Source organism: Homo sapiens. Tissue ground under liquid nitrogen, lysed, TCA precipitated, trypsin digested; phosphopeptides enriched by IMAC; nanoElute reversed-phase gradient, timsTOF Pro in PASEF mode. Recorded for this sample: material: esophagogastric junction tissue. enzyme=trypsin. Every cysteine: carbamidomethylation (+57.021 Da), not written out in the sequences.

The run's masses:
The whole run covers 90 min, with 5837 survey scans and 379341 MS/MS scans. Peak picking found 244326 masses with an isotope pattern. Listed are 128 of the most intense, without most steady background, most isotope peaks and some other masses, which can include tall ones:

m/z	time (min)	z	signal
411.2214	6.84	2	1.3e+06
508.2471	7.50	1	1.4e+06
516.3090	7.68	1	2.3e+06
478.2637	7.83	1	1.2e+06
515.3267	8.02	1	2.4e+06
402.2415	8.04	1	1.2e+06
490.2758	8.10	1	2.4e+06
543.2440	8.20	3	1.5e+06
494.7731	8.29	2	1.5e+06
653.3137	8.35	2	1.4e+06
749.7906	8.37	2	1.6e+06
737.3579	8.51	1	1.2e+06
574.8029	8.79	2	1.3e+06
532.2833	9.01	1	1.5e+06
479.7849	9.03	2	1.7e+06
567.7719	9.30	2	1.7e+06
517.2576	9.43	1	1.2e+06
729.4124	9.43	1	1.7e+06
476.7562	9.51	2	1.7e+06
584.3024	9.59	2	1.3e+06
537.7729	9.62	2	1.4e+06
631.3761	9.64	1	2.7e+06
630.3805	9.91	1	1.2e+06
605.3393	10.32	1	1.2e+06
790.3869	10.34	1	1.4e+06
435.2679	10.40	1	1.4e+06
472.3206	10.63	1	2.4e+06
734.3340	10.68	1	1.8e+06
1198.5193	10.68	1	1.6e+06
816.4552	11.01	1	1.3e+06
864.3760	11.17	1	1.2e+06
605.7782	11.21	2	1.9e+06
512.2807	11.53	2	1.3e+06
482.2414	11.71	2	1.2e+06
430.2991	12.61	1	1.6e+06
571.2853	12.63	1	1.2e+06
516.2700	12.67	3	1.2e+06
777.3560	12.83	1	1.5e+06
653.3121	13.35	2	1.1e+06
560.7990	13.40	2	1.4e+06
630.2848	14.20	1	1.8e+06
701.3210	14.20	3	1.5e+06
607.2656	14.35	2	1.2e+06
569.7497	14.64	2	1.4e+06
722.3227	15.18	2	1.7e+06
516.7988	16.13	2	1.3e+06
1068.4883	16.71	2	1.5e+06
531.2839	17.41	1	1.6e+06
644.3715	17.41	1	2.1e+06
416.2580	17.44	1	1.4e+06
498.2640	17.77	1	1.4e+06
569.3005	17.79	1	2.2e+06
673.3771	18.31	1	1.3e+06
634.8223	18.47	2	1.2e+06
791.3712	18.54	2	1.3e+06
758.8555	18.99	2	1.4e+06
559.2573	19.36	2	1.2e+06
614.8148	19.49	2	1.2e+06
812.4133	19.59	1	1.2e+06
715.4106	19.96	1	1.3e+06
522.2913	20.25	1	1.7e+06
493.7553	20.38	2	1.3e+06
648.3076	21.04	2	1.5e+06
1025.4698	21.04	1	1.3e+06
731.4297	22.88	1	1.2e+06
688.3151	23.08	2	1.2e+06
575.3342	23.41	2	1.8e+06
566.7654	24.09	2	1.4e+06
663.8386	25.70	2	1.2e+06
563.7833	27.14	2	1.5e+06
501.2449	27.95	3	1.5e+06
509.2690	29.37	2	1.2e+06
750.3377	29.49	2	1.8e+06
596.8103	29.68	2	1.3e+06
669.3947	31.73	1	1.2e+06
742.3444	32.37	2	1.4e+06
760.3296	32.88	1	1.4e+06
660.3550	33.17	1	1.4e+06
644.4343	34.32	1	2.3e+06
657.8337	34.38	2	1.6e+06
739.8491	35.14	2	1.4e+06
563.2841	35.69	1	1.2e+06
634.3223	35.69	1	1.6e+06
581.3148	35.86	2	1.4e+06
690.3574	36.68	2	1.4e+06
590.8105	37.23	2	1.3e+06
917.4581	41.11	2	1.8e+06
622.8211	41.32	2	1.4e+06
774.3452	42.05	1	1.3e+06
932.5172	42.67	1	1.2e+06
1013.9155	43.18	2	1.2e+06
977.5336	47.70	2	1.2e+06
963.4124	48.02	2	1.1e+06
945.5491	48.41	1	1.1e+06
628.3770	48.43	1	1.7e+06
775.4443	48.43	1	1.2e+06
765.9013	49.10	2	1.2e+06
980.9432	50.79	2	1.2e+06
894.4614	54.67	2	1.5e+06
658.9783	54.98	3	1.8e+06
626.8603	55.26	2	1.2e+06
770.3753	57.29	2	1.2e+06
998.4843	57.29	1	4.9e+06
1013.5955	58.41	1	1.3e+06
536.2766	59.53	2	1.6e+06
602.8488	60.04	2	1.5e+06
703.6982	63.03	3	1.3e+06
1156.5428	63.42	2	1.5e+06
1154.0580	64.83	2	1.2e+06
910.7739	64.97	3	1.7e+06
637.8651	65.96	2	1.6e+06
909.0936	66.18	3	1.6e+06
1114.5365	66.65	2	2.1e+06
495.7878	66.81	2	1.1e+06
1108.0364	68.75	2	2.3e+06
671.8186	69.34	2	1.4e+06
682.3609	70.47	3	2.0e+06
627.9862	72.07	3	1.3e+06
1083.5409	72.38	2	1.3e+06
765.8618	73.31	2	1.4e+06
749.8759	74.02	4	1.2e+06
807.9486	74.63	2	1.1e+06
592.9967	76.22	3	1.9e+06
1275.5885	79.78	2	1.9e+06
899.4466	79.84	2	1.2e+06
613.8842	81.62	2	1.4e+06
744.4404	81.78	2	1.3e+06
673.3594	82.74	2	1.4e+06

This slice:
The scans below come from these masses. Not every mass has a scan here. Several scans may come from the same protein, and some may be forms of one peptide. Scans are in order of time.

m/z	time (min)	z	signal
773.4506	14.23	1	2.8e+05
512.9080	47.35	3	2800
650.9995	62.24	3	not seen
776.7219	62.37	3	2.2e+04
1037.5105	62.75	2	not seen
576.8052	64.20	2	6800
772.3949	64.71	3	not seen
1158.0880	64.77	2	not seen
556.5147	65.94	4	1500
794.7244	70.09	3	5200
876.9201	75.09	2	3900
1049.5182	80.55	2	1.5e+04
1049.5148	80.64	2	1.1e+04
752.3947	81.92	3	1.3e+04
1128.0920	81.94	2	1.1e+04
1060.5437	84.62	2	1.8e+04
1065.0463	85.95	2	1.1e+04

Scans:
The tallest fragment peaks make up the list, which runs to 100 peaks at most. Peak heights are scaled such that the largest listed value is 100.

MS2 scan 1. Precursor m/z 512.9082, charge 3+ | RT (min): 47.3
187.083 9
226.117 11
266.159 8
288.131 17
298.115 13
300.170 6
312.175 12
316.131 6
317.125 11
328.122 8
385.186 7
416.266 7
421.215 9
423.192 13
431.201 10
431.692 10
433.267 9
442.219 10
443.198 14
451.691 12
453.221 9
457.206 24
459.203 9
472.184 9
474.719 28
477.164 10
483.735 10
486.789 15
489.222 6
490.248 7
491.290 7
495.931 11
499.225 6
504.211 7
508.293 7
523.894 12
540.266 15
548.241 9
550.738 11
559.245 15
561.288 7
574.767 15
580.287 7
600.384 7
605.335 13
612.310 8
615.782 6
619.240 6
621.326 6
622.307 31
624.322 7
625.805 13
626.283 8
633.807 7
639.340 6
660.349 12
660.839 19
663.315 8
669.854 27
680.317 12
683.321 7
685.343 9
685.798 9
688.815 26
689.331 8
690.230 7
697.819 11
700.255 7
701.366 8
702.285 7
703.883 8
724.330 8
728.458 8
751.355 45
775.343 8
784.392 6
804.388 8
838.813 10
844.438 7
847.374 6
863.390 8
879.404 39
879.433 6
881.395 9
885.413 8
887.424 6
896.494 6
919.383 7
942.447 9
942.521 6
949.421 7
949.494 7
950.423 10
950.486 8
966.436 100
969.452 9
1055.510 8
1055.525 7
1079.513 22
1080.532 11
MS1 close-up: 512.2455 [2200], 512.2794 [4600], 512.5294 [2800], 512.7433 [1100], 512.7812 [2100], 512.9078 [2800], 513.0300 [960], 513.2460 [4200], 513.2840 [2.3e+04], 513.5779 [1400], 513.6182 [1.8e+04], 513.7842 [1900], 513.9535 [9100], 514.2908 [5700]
Fragment ions:
312.18: y2
622.31: y4
751.36: y5
879.40: y6
966.44: y7
483.74: y7++
1079.51: y8
540.27: y8++
697.82: y10++
442.22: y3-NH3
431.20: y6-H2O++
431.69: y6-NH3++
949.42: y7-NH3
474.72: y7-H2O++
688.82: y10-H2O++
724.33: y11-H2O++
Possible identities:
- AAEWLSQEYFHR (confidence 99%)

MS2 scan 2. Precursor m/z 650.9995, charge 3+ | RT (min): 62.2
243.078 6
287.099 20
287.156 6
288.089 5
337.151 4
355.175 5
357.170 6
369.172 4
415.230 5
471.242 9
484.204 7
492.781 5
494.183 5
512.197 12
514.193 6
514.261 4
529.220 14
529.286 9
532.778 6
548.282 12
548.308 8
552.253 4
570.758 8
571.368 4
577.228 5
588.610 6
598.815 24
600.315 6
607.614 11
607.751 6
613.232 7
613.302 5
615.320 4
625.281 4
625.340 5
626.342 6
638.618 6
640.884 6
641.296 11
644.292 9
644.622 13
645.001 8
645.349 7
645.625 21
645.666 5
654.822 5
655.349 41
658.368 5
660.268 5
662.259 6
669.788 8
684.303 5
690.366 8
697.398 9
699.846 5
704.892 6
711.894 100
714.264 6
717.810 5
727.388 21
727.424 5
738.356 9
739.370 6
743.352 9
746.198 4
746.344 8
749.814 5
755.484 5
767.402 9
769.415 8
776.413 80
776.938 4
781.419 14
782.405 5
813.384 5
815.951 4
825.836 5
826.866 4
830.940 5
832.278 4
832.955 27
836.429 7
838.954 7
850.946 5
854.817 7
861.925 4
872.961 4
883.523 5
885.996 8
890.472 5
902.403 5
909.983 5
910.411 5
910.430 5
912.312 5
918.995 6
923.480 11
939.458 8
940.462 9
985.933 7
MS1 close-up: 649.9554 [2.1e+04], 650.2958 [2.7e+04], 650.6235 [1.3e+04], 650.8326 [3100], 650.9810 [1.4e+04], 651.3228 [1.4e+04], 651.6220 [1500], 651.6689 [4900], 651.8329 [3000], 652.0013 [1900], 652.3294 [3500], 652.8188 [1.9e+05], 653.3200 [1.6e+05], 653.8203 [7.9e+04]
Fragment ions:
529.29: y4
626.34: y5
727.39: y6
939.46: y8
548.28: y9++
598.82: y10++
655.35: y11++
711.89: y12++
776.41: y13++
832.96: y14++
287.10: b3
529.22: b5
767.40: y13-H2O++
909.98: y16-NH3++
512.20: b5-NH3
625.28: b6-NH3
738.36: b7-NH3
654.82: b12-NH3++
645.00: parent-H2O+++
355.18: int PWA
940.46: y8 isotope
Possible identities:
- DGNLELLTRPDTPPWAR (confidence 99%)

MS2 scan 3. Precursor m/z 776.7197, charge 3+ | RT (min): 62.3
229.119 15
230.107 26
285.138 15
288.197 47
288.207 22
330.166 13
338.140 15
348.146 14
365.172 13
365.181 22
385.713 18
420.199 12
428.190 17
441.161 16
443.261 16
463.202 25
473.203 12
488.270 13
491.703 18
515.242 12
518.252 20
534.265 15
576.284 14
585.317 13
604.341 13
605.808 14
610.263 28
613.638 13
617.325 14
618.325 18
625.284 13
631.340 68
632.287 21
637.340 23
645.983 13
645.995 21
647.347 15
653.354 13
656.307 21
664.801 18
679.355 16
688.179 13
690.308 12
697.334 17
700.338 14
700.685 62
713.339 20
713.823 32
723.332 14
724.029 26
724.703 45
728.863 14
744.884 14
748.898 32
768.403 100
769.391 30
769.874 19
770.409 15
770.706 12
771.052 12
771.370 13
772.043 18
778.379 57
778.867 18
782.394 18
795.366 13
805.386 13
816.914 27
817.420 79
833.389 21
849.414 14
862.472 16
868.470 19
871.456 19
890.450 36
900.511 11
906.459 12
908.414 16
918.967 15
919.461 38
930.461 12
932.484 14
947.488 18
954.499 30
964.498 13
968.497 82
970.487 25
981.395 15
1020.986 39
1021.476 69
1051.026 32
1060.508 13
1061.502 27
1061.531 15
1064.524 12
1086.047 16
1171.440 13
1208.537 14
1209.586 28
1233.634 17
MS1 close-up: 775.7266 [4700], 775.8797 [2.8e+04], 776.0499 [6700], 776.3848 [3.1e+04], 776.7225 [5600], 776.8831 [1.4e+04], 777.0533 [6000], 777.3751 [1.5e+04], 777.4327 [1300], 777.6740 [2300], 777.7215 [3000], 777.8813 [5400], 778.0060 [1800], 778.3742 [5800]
Fragment ions:
288.21: y2
518.25: y4
631.34: y5
768.40: y6
954.50: y8
816.91: y14++
890.45: y15++
918.97: y16++
968.50: y17++
724.03: y19+++
833.39: b8
1060.51: b11
849.41: b16++
1020.99: b19++
770.71: parent-H2O+++
771.05: parent-NH3+++
Possible identities:
- GTAYVGFHGGLWQSVHIDDLR (confidence 99%)

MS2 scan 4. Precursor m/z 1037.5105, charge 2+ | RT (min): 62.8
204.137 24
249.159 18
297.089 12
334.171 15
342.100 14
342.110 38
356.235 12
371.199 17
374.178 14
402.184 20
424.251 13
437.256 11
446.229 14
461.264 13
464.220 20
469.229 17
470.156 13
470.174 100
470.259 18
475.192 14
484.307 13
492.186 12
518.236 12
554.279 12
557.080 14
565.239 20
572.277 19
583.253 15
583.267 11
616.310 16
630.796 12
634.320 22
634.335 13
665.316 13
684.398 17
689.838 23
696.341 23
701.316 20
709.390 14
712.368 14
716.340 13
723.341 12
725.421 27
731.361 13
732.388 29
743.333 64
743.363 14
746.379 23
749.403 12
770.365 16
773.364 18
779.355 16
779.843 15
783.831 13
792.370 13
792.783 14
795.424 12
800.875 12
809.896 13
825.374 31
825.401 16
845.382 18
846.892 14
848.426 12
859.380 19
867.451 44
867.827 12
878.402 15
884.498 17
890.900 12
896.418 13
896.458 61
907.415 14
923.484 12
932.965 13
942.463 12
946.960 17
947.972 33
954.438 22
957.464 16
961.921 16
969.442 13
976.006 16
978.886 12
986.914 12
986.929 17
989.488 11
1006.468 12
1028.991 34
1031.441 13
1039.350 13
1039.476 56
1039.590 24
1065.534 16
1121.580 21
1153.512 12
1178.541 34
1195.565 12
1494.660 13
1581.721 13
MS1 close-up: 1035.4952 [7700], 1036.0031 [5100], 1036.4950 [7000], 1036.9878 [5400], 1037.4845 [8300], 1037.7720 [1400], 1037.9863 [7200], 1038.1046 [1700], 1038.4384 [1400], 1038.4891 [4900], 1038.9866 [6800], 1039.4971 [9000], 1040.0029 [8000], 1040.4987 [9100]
Fragment ions:
342.11: y2
470.17: y3
583.25: y4
696.34: y5
825.37: y6
1178.54: y9
907.42: y15++
896.46: b8
1121.58: b10
689.84: b12++
746.38: b13++
946.96: b16++
565.24: y4-H2O
749.40: b7-H2O
616.31: b11-H2O++
1028.99: parent-NH3++
Possible identities:
- FLAQLHGEPQQELLQCY (confidence 99%)

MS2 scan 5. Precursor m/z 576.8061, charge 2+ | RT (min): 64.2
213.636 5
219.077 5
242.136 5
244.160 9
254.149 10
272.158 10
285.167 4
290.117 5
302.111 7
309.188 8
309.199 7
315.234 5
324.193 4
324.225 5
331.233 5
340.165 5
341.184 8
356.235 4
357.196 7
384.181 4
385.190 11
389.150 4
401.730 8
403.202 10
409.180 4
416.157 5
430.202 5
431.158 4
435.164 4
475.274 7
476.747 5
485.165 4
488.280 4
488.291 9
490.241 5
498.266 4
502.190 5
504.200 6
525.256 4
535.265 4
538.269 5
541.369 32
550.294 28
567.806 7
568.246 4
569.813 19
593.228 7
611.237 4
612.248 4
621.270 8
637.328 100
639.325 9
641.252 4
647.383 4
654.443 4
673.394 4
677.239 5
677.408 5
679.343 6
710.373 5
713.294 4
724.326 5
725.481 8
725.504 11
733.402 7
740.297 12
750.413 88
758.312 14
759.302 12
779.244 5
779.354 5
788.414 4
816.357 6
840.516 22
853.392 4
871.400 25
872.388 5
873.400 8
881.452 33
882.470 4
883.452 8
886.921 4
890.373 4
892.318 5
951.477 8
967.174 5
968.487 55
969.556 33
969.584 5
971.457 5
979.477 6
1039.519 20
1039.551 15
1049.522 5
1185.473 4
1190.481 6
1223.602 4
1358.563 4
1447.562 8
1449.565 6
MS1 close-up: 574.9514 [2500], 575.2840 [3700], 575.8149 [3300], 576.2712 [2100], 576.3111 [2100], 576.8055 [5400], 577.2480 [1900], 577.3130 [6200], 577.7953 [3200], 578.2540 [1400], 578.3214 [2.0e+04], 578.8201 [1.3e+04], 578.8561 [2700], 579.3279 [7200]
Fragment ions:
550.29: y4
637.33: y5
750.41: y6
881.45: y7
968.49: y8
1039.52: y9
272.16: b3
403.20: b4
254.15: b3-H2O
385.19: b4-H2O
498.27: b5-H2O
567.81: parent-H2O++
290.12: int ASM
Possible identities:
- LASMISFIDR (confidence 99%)

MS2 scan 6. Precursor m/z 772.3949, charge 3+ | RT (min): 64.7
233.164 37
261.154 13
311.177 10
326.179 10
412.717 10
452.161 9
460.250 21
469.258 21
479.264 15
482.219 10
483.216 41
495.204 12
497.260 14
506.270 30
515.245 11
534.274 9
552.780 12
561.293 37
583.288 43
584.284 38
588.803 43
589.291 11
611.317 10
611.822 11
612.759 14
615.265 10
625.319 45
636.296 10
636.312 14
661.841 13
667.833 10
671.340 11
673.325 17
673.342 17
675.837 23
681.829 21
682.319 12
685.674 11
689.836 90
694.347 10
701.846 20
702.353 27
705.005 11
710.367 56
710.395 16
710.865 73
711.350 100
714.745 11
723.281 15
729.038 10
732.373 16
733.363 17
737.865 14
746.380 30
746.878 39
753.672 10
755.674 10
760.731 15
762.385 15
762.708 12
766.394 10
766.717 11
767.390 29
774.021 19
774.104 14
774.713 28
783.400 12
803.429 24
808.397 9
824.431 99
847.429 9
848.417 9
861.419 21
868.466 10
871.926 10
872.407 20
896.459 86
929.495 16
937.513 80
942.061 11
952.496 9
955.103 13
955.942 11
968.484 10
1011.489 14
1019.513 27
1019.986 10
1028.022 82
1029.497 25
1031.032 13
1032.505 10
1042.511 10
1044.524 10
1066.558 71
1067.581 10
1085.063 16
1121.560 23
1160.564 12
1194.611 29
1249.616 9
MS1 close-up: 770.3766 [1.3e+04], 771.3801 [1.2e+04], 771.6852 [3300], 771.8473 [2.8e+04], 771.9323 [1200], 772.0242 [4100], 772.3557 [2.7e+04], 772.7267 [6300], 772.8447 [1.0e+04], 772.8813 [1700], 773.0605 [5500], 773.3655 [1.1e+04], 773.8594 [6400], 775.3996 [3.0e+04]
Compared with scan 4, this peptide measures about 241.16 Da heavier. Recurring here: scan 4's b8, b10, b12++ and b13++. Shifted by that mass: scan 4's y5 to 937.51 (y7 here).
Fragment ions:
583.29: y4
711.35: y5
824.43: y6
412.72: y6++
937.51: y7
469.26: y7++
1066.56: y8
1194.61: y9
661.84: y10++
710.37: y11++
871.93: y14++
1028.02: y17++
460.25: b4
710.40: b6
896.46: b8
497.26: b9++
1121.56: b10
561.29: b10++
1249.62: b11
625.32: b11++
689.84: b12++
746.38: b13++
588.80: y9-H2O++
589.29: y9-NH3++
701.85: y11-NH3++
552.78: b10-NH3++
737.87: b13-NH3++
1019.99: b17-NH3++
233.16: a2
868.47: a8
766.39: parent-H2O+++
766.72: parent-NH3+++
452.16: int QCY
483.22: int EPQQ
702.35: y11-NH3++ isotope
710.87: y11++ isotope
746.88: b13++ isotope
Possible identities:
- FLAQLHGEPQQELLQCYLK (confidence 99%)

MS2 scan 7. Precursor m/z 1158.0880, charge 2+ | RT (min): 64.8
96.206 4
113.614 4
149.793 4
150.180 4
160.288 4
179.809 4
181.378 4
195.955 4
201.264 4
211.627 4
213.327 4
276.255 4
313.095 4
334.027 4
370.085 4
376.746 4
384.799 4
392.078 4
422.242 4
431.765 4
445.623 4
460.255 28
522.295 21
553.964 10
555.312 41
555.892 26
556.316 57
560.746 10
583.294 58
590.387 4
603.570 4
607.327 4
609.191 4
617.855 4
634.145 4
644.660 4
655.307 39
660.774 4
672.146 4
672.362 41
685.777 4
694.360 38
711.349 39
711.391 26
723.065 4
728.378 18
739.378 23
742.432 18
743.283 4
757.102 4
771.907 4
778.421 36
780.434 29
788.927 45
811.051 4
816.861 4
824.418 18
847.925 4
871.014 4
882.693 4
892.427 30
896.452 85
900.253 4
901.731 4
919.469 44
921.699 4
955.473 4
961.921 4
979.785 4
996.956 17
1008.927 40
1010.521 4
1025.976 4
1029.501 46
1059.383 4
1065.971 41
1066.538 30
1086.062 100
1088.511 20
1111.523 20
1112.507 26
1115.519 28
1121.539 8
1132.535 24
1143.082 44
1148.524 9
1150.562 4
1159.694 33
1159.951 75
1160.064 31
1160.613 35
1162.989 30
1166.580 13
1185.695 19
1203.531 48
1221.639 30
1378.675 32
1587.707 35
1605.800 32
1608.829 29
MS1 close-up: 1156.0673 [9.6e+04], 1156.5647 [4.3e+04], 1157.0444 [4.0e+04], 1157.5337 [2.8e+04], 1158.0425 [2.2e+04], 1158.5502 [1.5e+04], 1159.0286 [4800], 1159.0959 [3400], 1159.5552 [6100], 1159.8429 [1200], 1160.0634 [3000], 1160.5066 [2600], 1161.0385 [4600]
Same neutral mass as scan 6, at another charge and at about the same time. The peaks in common include that scan's b4, b8, y4, y5 and y6.
Fragment ions:
583.29: y4
711.35: y5
824.42: y6
1605.80: y13
460.26: b4
896.45: b8
1378.68: b12
919.47: y15-H2O++
556.32: b5-NH3
Possible identities:
- FLAQLHGEPQQELLQCYLK (confidence 90%)

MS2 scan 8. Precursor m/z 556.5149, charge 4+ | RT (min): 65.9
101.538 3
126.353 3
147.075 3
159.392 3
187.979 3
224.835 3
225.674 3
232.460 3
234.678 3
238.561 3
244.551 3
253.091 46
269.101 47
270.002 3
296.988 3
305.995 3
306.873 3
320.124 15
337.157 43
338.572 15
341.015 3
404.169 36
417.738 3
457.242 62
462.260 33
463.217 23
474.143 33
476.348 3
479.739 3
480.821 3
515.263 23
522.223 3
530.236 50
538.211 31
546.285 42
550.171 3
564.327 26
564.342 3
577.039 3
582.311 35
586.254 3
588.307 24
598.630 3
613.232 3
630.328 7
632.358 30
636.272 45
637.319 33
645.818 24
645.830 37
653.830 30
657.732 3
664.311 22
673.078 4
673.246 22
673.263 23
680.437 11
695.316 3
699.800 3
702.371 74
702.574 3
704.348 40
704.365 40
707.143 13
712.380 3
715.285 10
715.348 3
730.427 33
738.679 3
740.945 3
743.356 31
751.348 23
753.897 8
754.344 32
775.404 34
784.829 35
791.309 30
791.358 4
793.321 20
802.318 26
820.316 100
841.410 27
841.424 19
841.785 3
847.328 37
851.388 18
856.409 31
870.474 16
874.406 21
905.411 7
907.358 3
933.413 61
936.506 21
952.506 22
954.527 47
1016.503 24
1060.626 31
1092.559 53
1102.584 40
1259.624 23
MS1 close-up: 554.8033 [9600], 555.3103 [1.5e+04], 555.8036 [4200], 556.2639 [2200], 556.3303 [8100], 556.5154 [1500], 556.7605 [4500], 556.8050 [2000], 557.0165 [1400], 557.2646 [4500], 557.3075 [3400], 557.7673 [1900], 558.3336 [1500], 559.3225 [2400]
Fragment ions:
704.37: y6
841.41: y7
546.29: y9++
645.83: y11++
702.37: y12++
253.09: b2
673.26: b6
820.32: b7
933.41: b8
936.51: y8-H2O
637.32: y11-NH3++
802.32: b7-H2O
522.22: b9-H2O++
751.35: b13-H2O++
905.41: a8
Possible identities:
- HN[+0.9840]SFADFLQAHLHTADLER (confidence 65%)

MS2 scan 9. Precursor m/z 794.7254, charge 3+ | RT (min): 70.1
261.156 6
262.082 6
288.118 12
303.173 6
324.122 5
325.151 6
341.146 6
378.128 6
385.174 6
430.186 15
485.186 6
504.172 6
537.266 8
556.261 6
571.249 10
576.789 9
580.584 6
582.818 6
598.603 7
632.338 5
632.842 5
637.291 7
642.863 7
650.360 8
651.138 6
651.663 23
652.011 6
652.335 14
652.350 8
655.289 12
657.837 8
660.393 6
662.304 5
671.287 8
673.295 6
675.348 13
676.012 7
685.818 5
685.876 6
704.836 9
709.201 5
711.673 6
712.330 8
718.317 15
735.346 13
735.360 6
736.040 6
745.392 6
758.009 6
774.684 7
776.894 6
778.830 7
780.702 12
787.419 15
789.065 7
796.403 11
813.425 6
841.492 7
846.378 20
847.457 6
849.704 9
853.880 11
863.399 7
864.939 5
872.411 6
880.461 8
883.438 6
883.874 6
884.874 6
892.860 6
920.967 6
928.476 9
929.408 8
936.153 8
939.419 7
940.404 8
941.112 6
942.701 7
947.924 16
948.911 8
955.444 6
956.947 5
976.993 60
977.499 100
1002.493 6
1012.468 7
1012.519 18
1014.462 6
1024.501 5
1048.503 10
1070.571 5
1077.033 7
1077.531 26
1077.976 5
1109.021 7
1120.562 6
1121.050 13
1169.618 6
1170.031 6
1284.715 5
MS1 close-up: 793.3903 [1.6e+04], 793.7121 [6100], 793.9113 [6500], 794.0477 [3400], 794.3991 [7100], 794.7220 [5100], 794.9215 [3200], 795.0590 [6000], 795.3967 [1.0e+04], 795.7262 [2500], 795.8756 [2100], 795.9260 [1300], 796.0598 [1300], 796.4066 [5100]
Fragment ions:
303.17: y2
650.36: y5
787.42: y6
1169.62: y9
928.48: y15++
976.99: y16++
1012.52: y17++
1077.03: y18++
1120.56: y19++
430.19: b5
341.15: b4-H2O
789.07: parent-NH3+++
977.50: y16++ isotope
Possible identities:
- AASEAPEEEVSLPWVHLAYQR (confidence 90%)

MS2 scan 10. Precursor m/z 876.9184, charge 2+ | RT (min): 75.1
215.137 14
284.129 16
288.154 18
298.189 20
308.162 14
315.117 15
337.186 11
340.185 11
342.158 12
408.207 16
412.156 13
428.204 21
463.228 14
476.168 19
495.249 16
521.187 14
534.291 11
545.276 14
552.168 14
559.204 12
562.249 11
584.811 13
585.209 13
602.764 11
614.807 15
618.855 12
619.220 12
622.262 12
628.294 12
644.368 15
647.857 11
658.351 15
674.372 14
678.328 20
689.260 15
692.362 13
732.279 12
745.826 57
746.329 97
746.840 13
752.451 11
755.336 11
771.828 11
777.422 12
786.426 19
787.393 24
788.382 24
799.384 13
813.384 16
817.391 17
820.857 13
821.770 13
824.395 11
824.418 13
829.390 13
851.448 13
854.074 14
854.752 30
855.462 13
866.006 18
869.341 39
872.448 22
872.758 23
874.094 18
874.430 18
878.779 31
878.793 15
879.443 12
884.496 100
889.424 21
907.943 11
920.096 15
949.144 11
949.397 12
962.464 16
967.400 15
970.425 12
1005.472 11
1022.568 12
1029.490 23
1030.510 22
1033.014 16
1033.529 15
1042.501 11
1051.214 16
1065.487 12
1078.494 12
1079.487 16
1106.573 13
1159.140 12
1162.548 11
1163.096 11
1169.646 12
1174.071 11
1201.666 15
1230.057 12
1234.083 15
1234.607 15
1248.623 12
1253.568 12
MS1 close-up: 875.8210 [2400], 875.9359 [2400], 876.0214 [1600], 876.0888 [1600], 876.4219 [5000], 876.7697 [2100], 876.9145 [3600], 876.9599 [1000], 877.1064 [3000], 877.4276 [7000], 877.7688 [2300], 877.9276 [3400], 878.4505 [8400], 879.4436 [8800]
Fragment ions:
674.37: y5
884.50: y7
584.81: y9++
692.36: y11++
585.21: b5
732.28: b6
869.34: b7
1079.49: b9
745.83: b12-NH3++
746.33: b12-NH3++ isotope
Possible identities:
- [-17.0265]-QEESQFHPLEWLAR (confidence 90%)

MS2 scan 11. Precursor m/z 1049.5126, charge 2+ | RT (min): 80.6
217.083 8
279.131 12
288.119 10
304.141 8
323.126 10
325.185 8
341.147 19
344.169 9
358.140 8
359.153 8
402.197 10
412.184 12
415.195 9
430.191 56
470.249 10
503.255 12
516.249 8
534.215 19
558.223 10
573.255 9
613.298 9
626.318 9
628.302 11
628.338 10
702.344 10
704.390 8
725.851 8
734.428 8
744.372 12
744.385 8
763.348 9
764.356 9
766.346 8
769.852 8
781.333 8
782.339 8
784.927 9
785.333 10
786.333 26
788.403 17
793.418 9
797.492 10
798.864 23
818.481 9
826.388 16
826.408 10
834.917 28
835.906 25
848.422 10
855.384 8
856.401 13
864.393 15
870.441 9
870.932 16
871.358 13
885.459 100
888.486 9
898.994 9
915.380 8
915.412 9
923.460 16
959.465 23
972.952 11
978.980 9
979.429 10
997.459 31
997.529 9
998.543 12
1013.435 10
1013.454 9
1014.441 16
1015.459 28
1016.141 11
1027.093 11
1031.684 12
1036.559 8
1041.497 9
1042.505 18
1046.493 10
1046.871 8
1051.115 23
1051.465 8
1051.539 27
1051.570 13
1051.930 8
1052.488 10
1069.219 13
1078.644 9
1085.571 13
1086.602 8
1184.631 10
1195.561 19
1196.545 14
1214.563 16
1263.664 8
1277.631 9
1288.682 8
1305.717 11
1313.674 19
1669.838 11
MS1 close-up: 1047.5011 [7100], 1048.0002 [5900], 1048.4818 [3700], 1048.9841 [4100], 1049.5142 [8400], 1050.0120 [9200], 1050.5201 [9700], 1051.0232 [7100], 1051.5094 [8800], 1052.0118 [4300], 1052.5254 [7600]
Relative to scan 9, the neutral mass is about 284.14 Da lighter. The peaks in common include that scan's b5. Shifted by that mass, divided by the ion's charge: that scan's y9 to 885.46 (y7 here), y16++ to 834.92 (y14++ here), y17++ to 870.44 (y15++ here).
Fragment ions:
503.26: y4
788.40: y6
885.46: y7
998.54: y8
1085.57: y9
1184.63: y10
1313.67: y11
834.92: y14++
870.44: y15++
359.15: b4
430.19: b5
785.33: b8
1013.44: b10
923.46: b17++
341.15: b4-H2O
412.18: b5-H2O
1195.56: b12-H2O
402.20: a5
288.12: int ASE
Possible identities:
- AASEAPEEEVSLPWVHLAY (confidence 99%)

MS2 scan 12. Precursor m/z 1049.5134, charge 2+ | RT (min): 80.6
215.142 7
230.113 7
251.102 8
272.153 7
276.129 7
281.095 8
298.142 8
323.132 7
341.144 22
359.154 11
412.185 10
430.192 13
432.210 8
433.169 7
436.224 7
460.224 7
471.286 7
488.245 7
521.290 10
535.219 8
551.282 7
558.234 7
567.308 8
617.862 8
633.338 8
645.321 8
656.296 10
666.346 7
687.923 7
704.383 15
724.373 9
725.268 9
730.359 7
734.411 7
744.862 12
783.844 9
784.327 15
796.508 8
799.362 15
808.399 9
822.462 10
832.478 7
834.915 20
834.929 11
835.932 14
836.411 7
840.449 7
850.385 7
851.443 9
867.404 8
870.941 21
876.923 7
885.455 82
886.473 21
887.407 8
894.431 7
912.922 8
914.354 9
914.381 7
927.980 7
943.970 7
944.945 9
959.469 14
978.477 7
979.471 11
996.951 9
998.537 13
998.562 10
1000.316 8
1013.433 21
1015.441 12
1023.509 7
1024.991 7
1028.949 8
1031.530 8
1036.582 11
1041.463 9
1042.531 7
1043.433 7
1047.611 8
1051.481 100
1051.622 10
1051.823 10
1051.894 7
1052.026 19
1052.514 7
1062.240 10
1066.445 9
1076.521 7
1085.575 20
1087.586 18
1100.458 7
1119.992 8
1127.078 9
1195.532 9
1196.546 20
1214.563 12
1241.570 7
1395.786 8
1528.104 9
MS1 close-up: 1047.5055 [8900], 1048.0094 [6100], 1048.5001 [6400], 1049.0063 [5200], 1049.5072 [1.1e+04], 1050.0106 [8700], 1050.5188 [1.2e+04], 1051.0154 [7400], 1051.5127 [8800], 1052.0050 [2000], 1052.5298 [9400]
Same precursor as scan 11 and at about the same time. Recurring here: scan 11's b4, b5, b10, y7, y8, y9 and y14++.
Fragment ions:
885.46: y7
998.54: y8
1085.58: y9
834.92: y14++
978.48: y17++
230.11: b3
359.15: b4
430.19: b5
656.30: b7
914.38: b9
1013.43: b10
1100.46: b11
341.14: b4-H2O
412.19: b5-H2O
1195.53: b12-H2O
704.38: int PWVHLA
Possible identities:
- AASEAPEEEVSLPWVHLAY (confidence 99%)

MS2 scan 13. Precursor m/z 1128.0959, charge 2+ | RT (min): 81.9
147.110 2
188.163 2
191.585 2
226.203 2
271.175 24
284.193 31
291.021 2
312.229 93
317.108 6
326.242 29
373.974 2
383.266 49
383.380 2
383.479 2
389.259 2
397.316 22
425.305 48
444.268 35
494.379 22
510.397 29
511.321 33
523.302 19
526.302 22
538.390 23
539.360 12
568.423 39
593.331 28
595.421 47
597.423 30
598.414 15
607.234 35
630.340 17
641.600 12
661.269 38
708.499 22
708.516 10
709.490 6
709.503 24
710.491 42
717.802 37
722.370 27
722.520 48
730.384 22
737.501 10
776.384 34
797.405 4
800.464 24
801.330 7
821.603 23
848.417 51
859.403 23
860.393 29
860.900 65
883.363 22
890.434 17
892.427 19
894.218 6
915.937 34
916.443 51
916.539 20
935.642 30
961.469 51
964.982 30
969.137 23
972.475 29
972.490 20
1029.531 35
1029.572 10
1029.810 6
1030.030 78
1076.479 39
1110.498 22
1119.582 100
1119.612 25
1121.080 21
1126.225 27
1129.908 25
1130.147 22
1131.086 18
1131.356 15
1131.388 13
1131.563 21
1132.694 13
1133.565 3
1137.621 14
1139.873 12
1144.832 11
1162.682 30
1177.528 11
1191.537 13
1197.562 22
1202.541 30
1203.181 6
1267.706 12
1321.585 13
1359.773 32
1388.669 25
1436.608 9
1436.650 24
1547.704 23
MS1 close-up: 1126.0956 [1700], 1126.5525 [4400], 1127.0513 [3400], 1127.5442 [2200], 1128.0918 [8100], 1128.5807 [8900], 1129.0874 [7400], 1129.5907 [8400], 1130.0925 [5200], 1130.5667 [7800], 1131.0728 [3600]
Fragment ions:
593.33: y5
890.43: y7
961.47: y8
1076.48: y9
1191.54: y10
717.80: y12++
1547.70: y13
859.40: y15++
915.94: y16++
972.49: y17++
312.23: b3
425.31: b4
538.39: b5
595.42: b6
708.50: b7
935.64: b9
271.18: y2-NH3
1162.68: b11-NH3
397.32: a4
1119.58: parent-NH3++
326.24: int VLL
916.44: y16++ isotope
Possible identities:
- VVLLLGLLNEDDACHASFLR (confidence 99%)

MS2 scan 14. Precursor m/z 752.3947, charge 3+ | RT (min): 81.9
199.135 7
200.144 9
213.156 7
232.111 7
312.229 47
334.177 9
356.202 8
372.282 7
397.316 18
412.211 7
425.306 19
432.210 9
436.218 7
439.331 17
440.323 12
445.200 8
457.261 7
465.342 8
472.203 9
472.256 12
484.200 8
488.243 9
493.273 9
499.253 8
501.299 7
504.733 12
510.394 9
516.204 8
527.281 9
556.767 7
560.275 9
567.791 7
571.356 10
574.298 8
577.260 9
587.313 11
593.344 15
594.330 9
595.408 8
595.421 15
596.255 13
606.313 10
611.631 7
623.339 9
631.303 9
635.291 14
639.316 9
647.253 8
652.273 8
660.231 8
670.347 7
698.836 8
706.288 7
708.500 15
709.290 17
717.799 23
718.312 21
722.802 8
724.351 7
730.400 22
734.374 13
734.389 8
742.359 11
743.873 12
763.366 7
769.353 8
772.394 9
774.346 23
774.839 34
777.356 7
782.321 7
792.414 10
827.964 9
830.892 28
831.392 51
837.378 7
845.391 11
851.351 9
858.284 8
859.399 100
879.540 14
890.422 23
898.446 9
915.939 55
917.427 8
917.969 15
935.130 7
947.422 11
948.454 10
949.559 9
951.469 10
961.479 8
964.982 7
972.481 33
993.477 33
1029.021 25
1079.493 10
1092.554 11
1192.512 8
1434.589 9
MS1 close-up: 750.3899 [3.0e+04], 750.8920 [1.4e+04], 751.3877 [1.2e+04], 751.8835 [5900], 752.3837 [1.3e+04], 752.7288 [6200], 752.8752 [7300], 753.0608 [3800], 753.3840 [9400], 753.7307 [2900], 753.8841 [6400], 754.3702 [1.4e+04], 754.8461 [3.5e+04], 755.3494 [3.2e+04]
The same neutral mass as scan 13, in a different charge state and at about the same time. Recurring here: that scan's b7, y5, y7, y8, y12++, y15++, y16++ and y17++.
Fragment ions:
593.34: y5
730.40: y6
890.42: y7
961.48: y8
596.26: y10++
1434.59: y12
717.80: y12++
774.35: y13++
830.89: y14++
859.40: y15++
915.94: y16++
972.48: y17++
1029.02: y18++
312.23: b3
425.31: b4
595.42: b6
708.50: b7
652.27: y11-NH3++
709.29: y12-NH3++
397.32: a4
472.20: int LNED
831.39: y14++ isotope
Possible identities:
- VVLLLGLLNEDDACHASFLR (confidence 99%)

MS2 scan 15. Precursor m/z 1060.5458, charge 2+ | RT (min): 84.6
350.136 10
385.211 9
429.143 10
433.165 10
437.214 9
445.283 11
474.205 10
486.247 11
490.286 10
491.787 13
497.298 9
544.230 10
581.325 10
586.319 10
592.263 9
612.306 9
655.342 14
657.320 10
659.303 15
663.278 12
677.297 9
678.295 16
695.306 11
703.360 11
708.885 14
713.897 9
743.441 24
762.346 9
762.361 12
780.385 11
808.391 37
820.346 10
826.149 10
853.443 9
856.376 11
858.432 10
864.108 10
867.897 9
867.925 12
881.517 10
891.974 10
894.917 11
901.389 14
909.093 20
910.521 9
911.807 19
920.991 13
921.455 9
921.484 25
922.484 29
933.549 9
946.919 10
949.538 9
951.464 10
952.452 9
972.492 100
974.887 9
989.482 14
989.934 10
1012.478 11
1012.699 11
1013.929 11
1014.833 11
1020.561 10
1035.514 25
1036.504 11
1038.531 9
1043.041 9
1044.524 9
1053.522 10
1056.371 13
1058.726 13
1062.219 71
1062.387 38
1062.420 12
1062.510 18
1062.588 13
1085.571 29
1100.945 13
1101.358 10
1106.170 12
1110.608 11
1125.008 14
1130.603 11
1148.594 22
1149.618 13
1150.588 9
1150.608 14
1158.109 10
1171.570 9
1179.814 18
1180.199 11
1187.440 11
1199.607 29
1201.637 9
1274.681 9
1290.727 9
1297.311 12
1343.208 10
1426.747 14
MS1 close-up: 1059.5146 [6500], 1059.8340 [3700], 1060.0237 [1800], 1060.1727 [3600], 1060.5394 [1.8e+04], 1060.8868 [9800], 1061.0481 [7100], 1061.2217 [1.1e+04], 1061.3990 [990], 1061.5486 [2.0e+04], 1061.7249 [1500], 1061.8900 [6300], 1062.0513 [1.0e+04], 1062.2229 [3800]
Fragment ions:
663.28: y5
762.36: y6
972.49: y8
1085.57: y9
1199.61: y10
695.31: b6
808.39: b7
921.48: b8
1035.51: b9
1148.59: b10
921.46: y16-H2O++
677.30: b6-H2O
1130.60: b10-H2O
350.14: int FSD
922.48: b8 isotope
Possible identities:
- IFSDTMLLNIPLVMNNER (confidence 90%)

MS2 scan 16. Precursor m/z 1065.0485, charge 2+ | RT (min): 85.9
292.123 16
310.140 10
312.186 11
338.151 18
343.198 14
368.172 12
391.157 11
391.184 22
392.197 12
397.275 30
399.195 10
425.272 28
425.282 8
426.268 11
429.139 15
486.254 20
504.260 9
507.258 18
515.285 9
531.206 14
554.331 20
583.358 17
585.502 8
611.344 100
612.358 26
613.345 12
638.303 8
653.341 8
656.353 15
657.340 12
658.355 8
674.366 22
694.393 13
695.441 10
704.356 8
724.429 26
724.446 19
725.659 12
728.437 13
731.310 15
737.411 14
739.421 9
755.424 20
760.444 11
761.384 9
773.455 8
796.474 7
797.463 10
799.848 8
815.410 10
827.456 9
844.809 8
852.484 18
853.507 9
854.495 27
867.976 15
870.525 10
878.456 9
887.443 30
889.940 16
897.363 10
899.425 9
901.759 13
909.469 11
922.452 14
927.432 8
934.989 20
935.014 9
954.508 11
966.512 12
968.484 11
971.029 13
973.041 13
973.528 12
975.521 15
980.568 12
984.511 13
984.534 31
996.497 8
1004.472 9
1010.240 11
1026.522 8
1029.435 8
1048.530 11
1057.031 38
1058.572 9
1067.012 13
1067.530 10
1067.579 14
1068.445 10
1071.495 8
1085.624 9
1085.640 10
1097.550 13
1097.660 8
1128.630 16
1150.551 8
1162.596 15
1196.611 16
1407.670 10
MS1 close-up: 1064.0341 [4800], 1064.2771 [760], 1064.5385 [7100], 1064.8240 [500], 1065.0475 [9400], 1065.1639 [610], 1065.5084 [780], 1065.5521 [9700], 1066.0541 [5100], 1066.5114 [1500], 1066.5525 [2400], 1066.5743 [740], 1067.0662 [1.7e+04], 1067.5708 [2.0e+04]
Fragment ions:
887.44: y7
909.47: y14++
312.19: b3
425.27: b4
611.34: b5
724.45: b6
852.48: b7
980.57: b8
397.28: a4
583.36: a5
Possible identities:
- PTLLWLQQFDTEYSFLK (confidence 45%)

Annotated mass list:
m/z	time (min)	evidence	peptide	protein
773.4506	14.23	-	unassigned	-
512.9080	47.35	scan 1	AAEWLSQEYFHR	RNF213
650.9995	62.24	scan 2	DGNLELLTRPDTPPWAR	RNF213
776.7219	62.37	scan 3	GTAYVGFHGGLWQSVHIDDLR	RNF213
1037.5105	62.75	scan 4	FLAQLHGEPQQELLQCY	RNF213
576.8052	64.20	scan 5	LASMISFIDR	RNF213
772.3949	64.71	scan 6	FLAQLHGEPQQELLQCYLK	RNF213
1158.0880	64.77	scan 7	FLAQLHGEPQQELLQCYLK	RNF213
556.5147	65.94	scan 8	HN[+0.9840]SFADFLQAHLHTADLER (uncertain)	RNF213, if the peptide is right
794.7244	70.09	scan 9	AASEAPEEEVSLPWVHLAYQR	RNF213
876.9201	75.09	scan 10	[-17.0265]-QEESQFHPLEWLAR	RNF213
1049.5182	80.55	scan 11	AASEAPEEEVSLPWVHLAY	RNF213
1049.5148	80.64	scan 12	AASEAPEEEVSLPWVHLAY	RNF213
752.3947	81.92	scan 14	VVLLLGLLNEDDACHASFLR	RNF213
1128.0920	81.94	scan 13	VVLLLGLLNEDDACHASFLR	RNF213
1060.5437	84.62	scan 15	IFSDTMLLNIPLVMNNER	RNF213
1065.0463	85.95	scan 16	PTLLWLQQFDTEYSFLK (only a guess)	RNF213, if the peptide is right

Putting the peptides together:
- Scans 1, 2, 3, 4, 5, 6, 7, 9, 10, 11, 12, 13, 14 and 15: 11 peptides of E3 ubiquitin-protein ligase RNF213 (RNF213, Q63HN8). These scans cover residues 3279-3290, 3426-3446, 3561-3580, 3593-3606, 3636-3662, 3668-3685, 3751-3769 and 3800-3820 of its 5207 residues. Scans 8 and 16 may belong here too.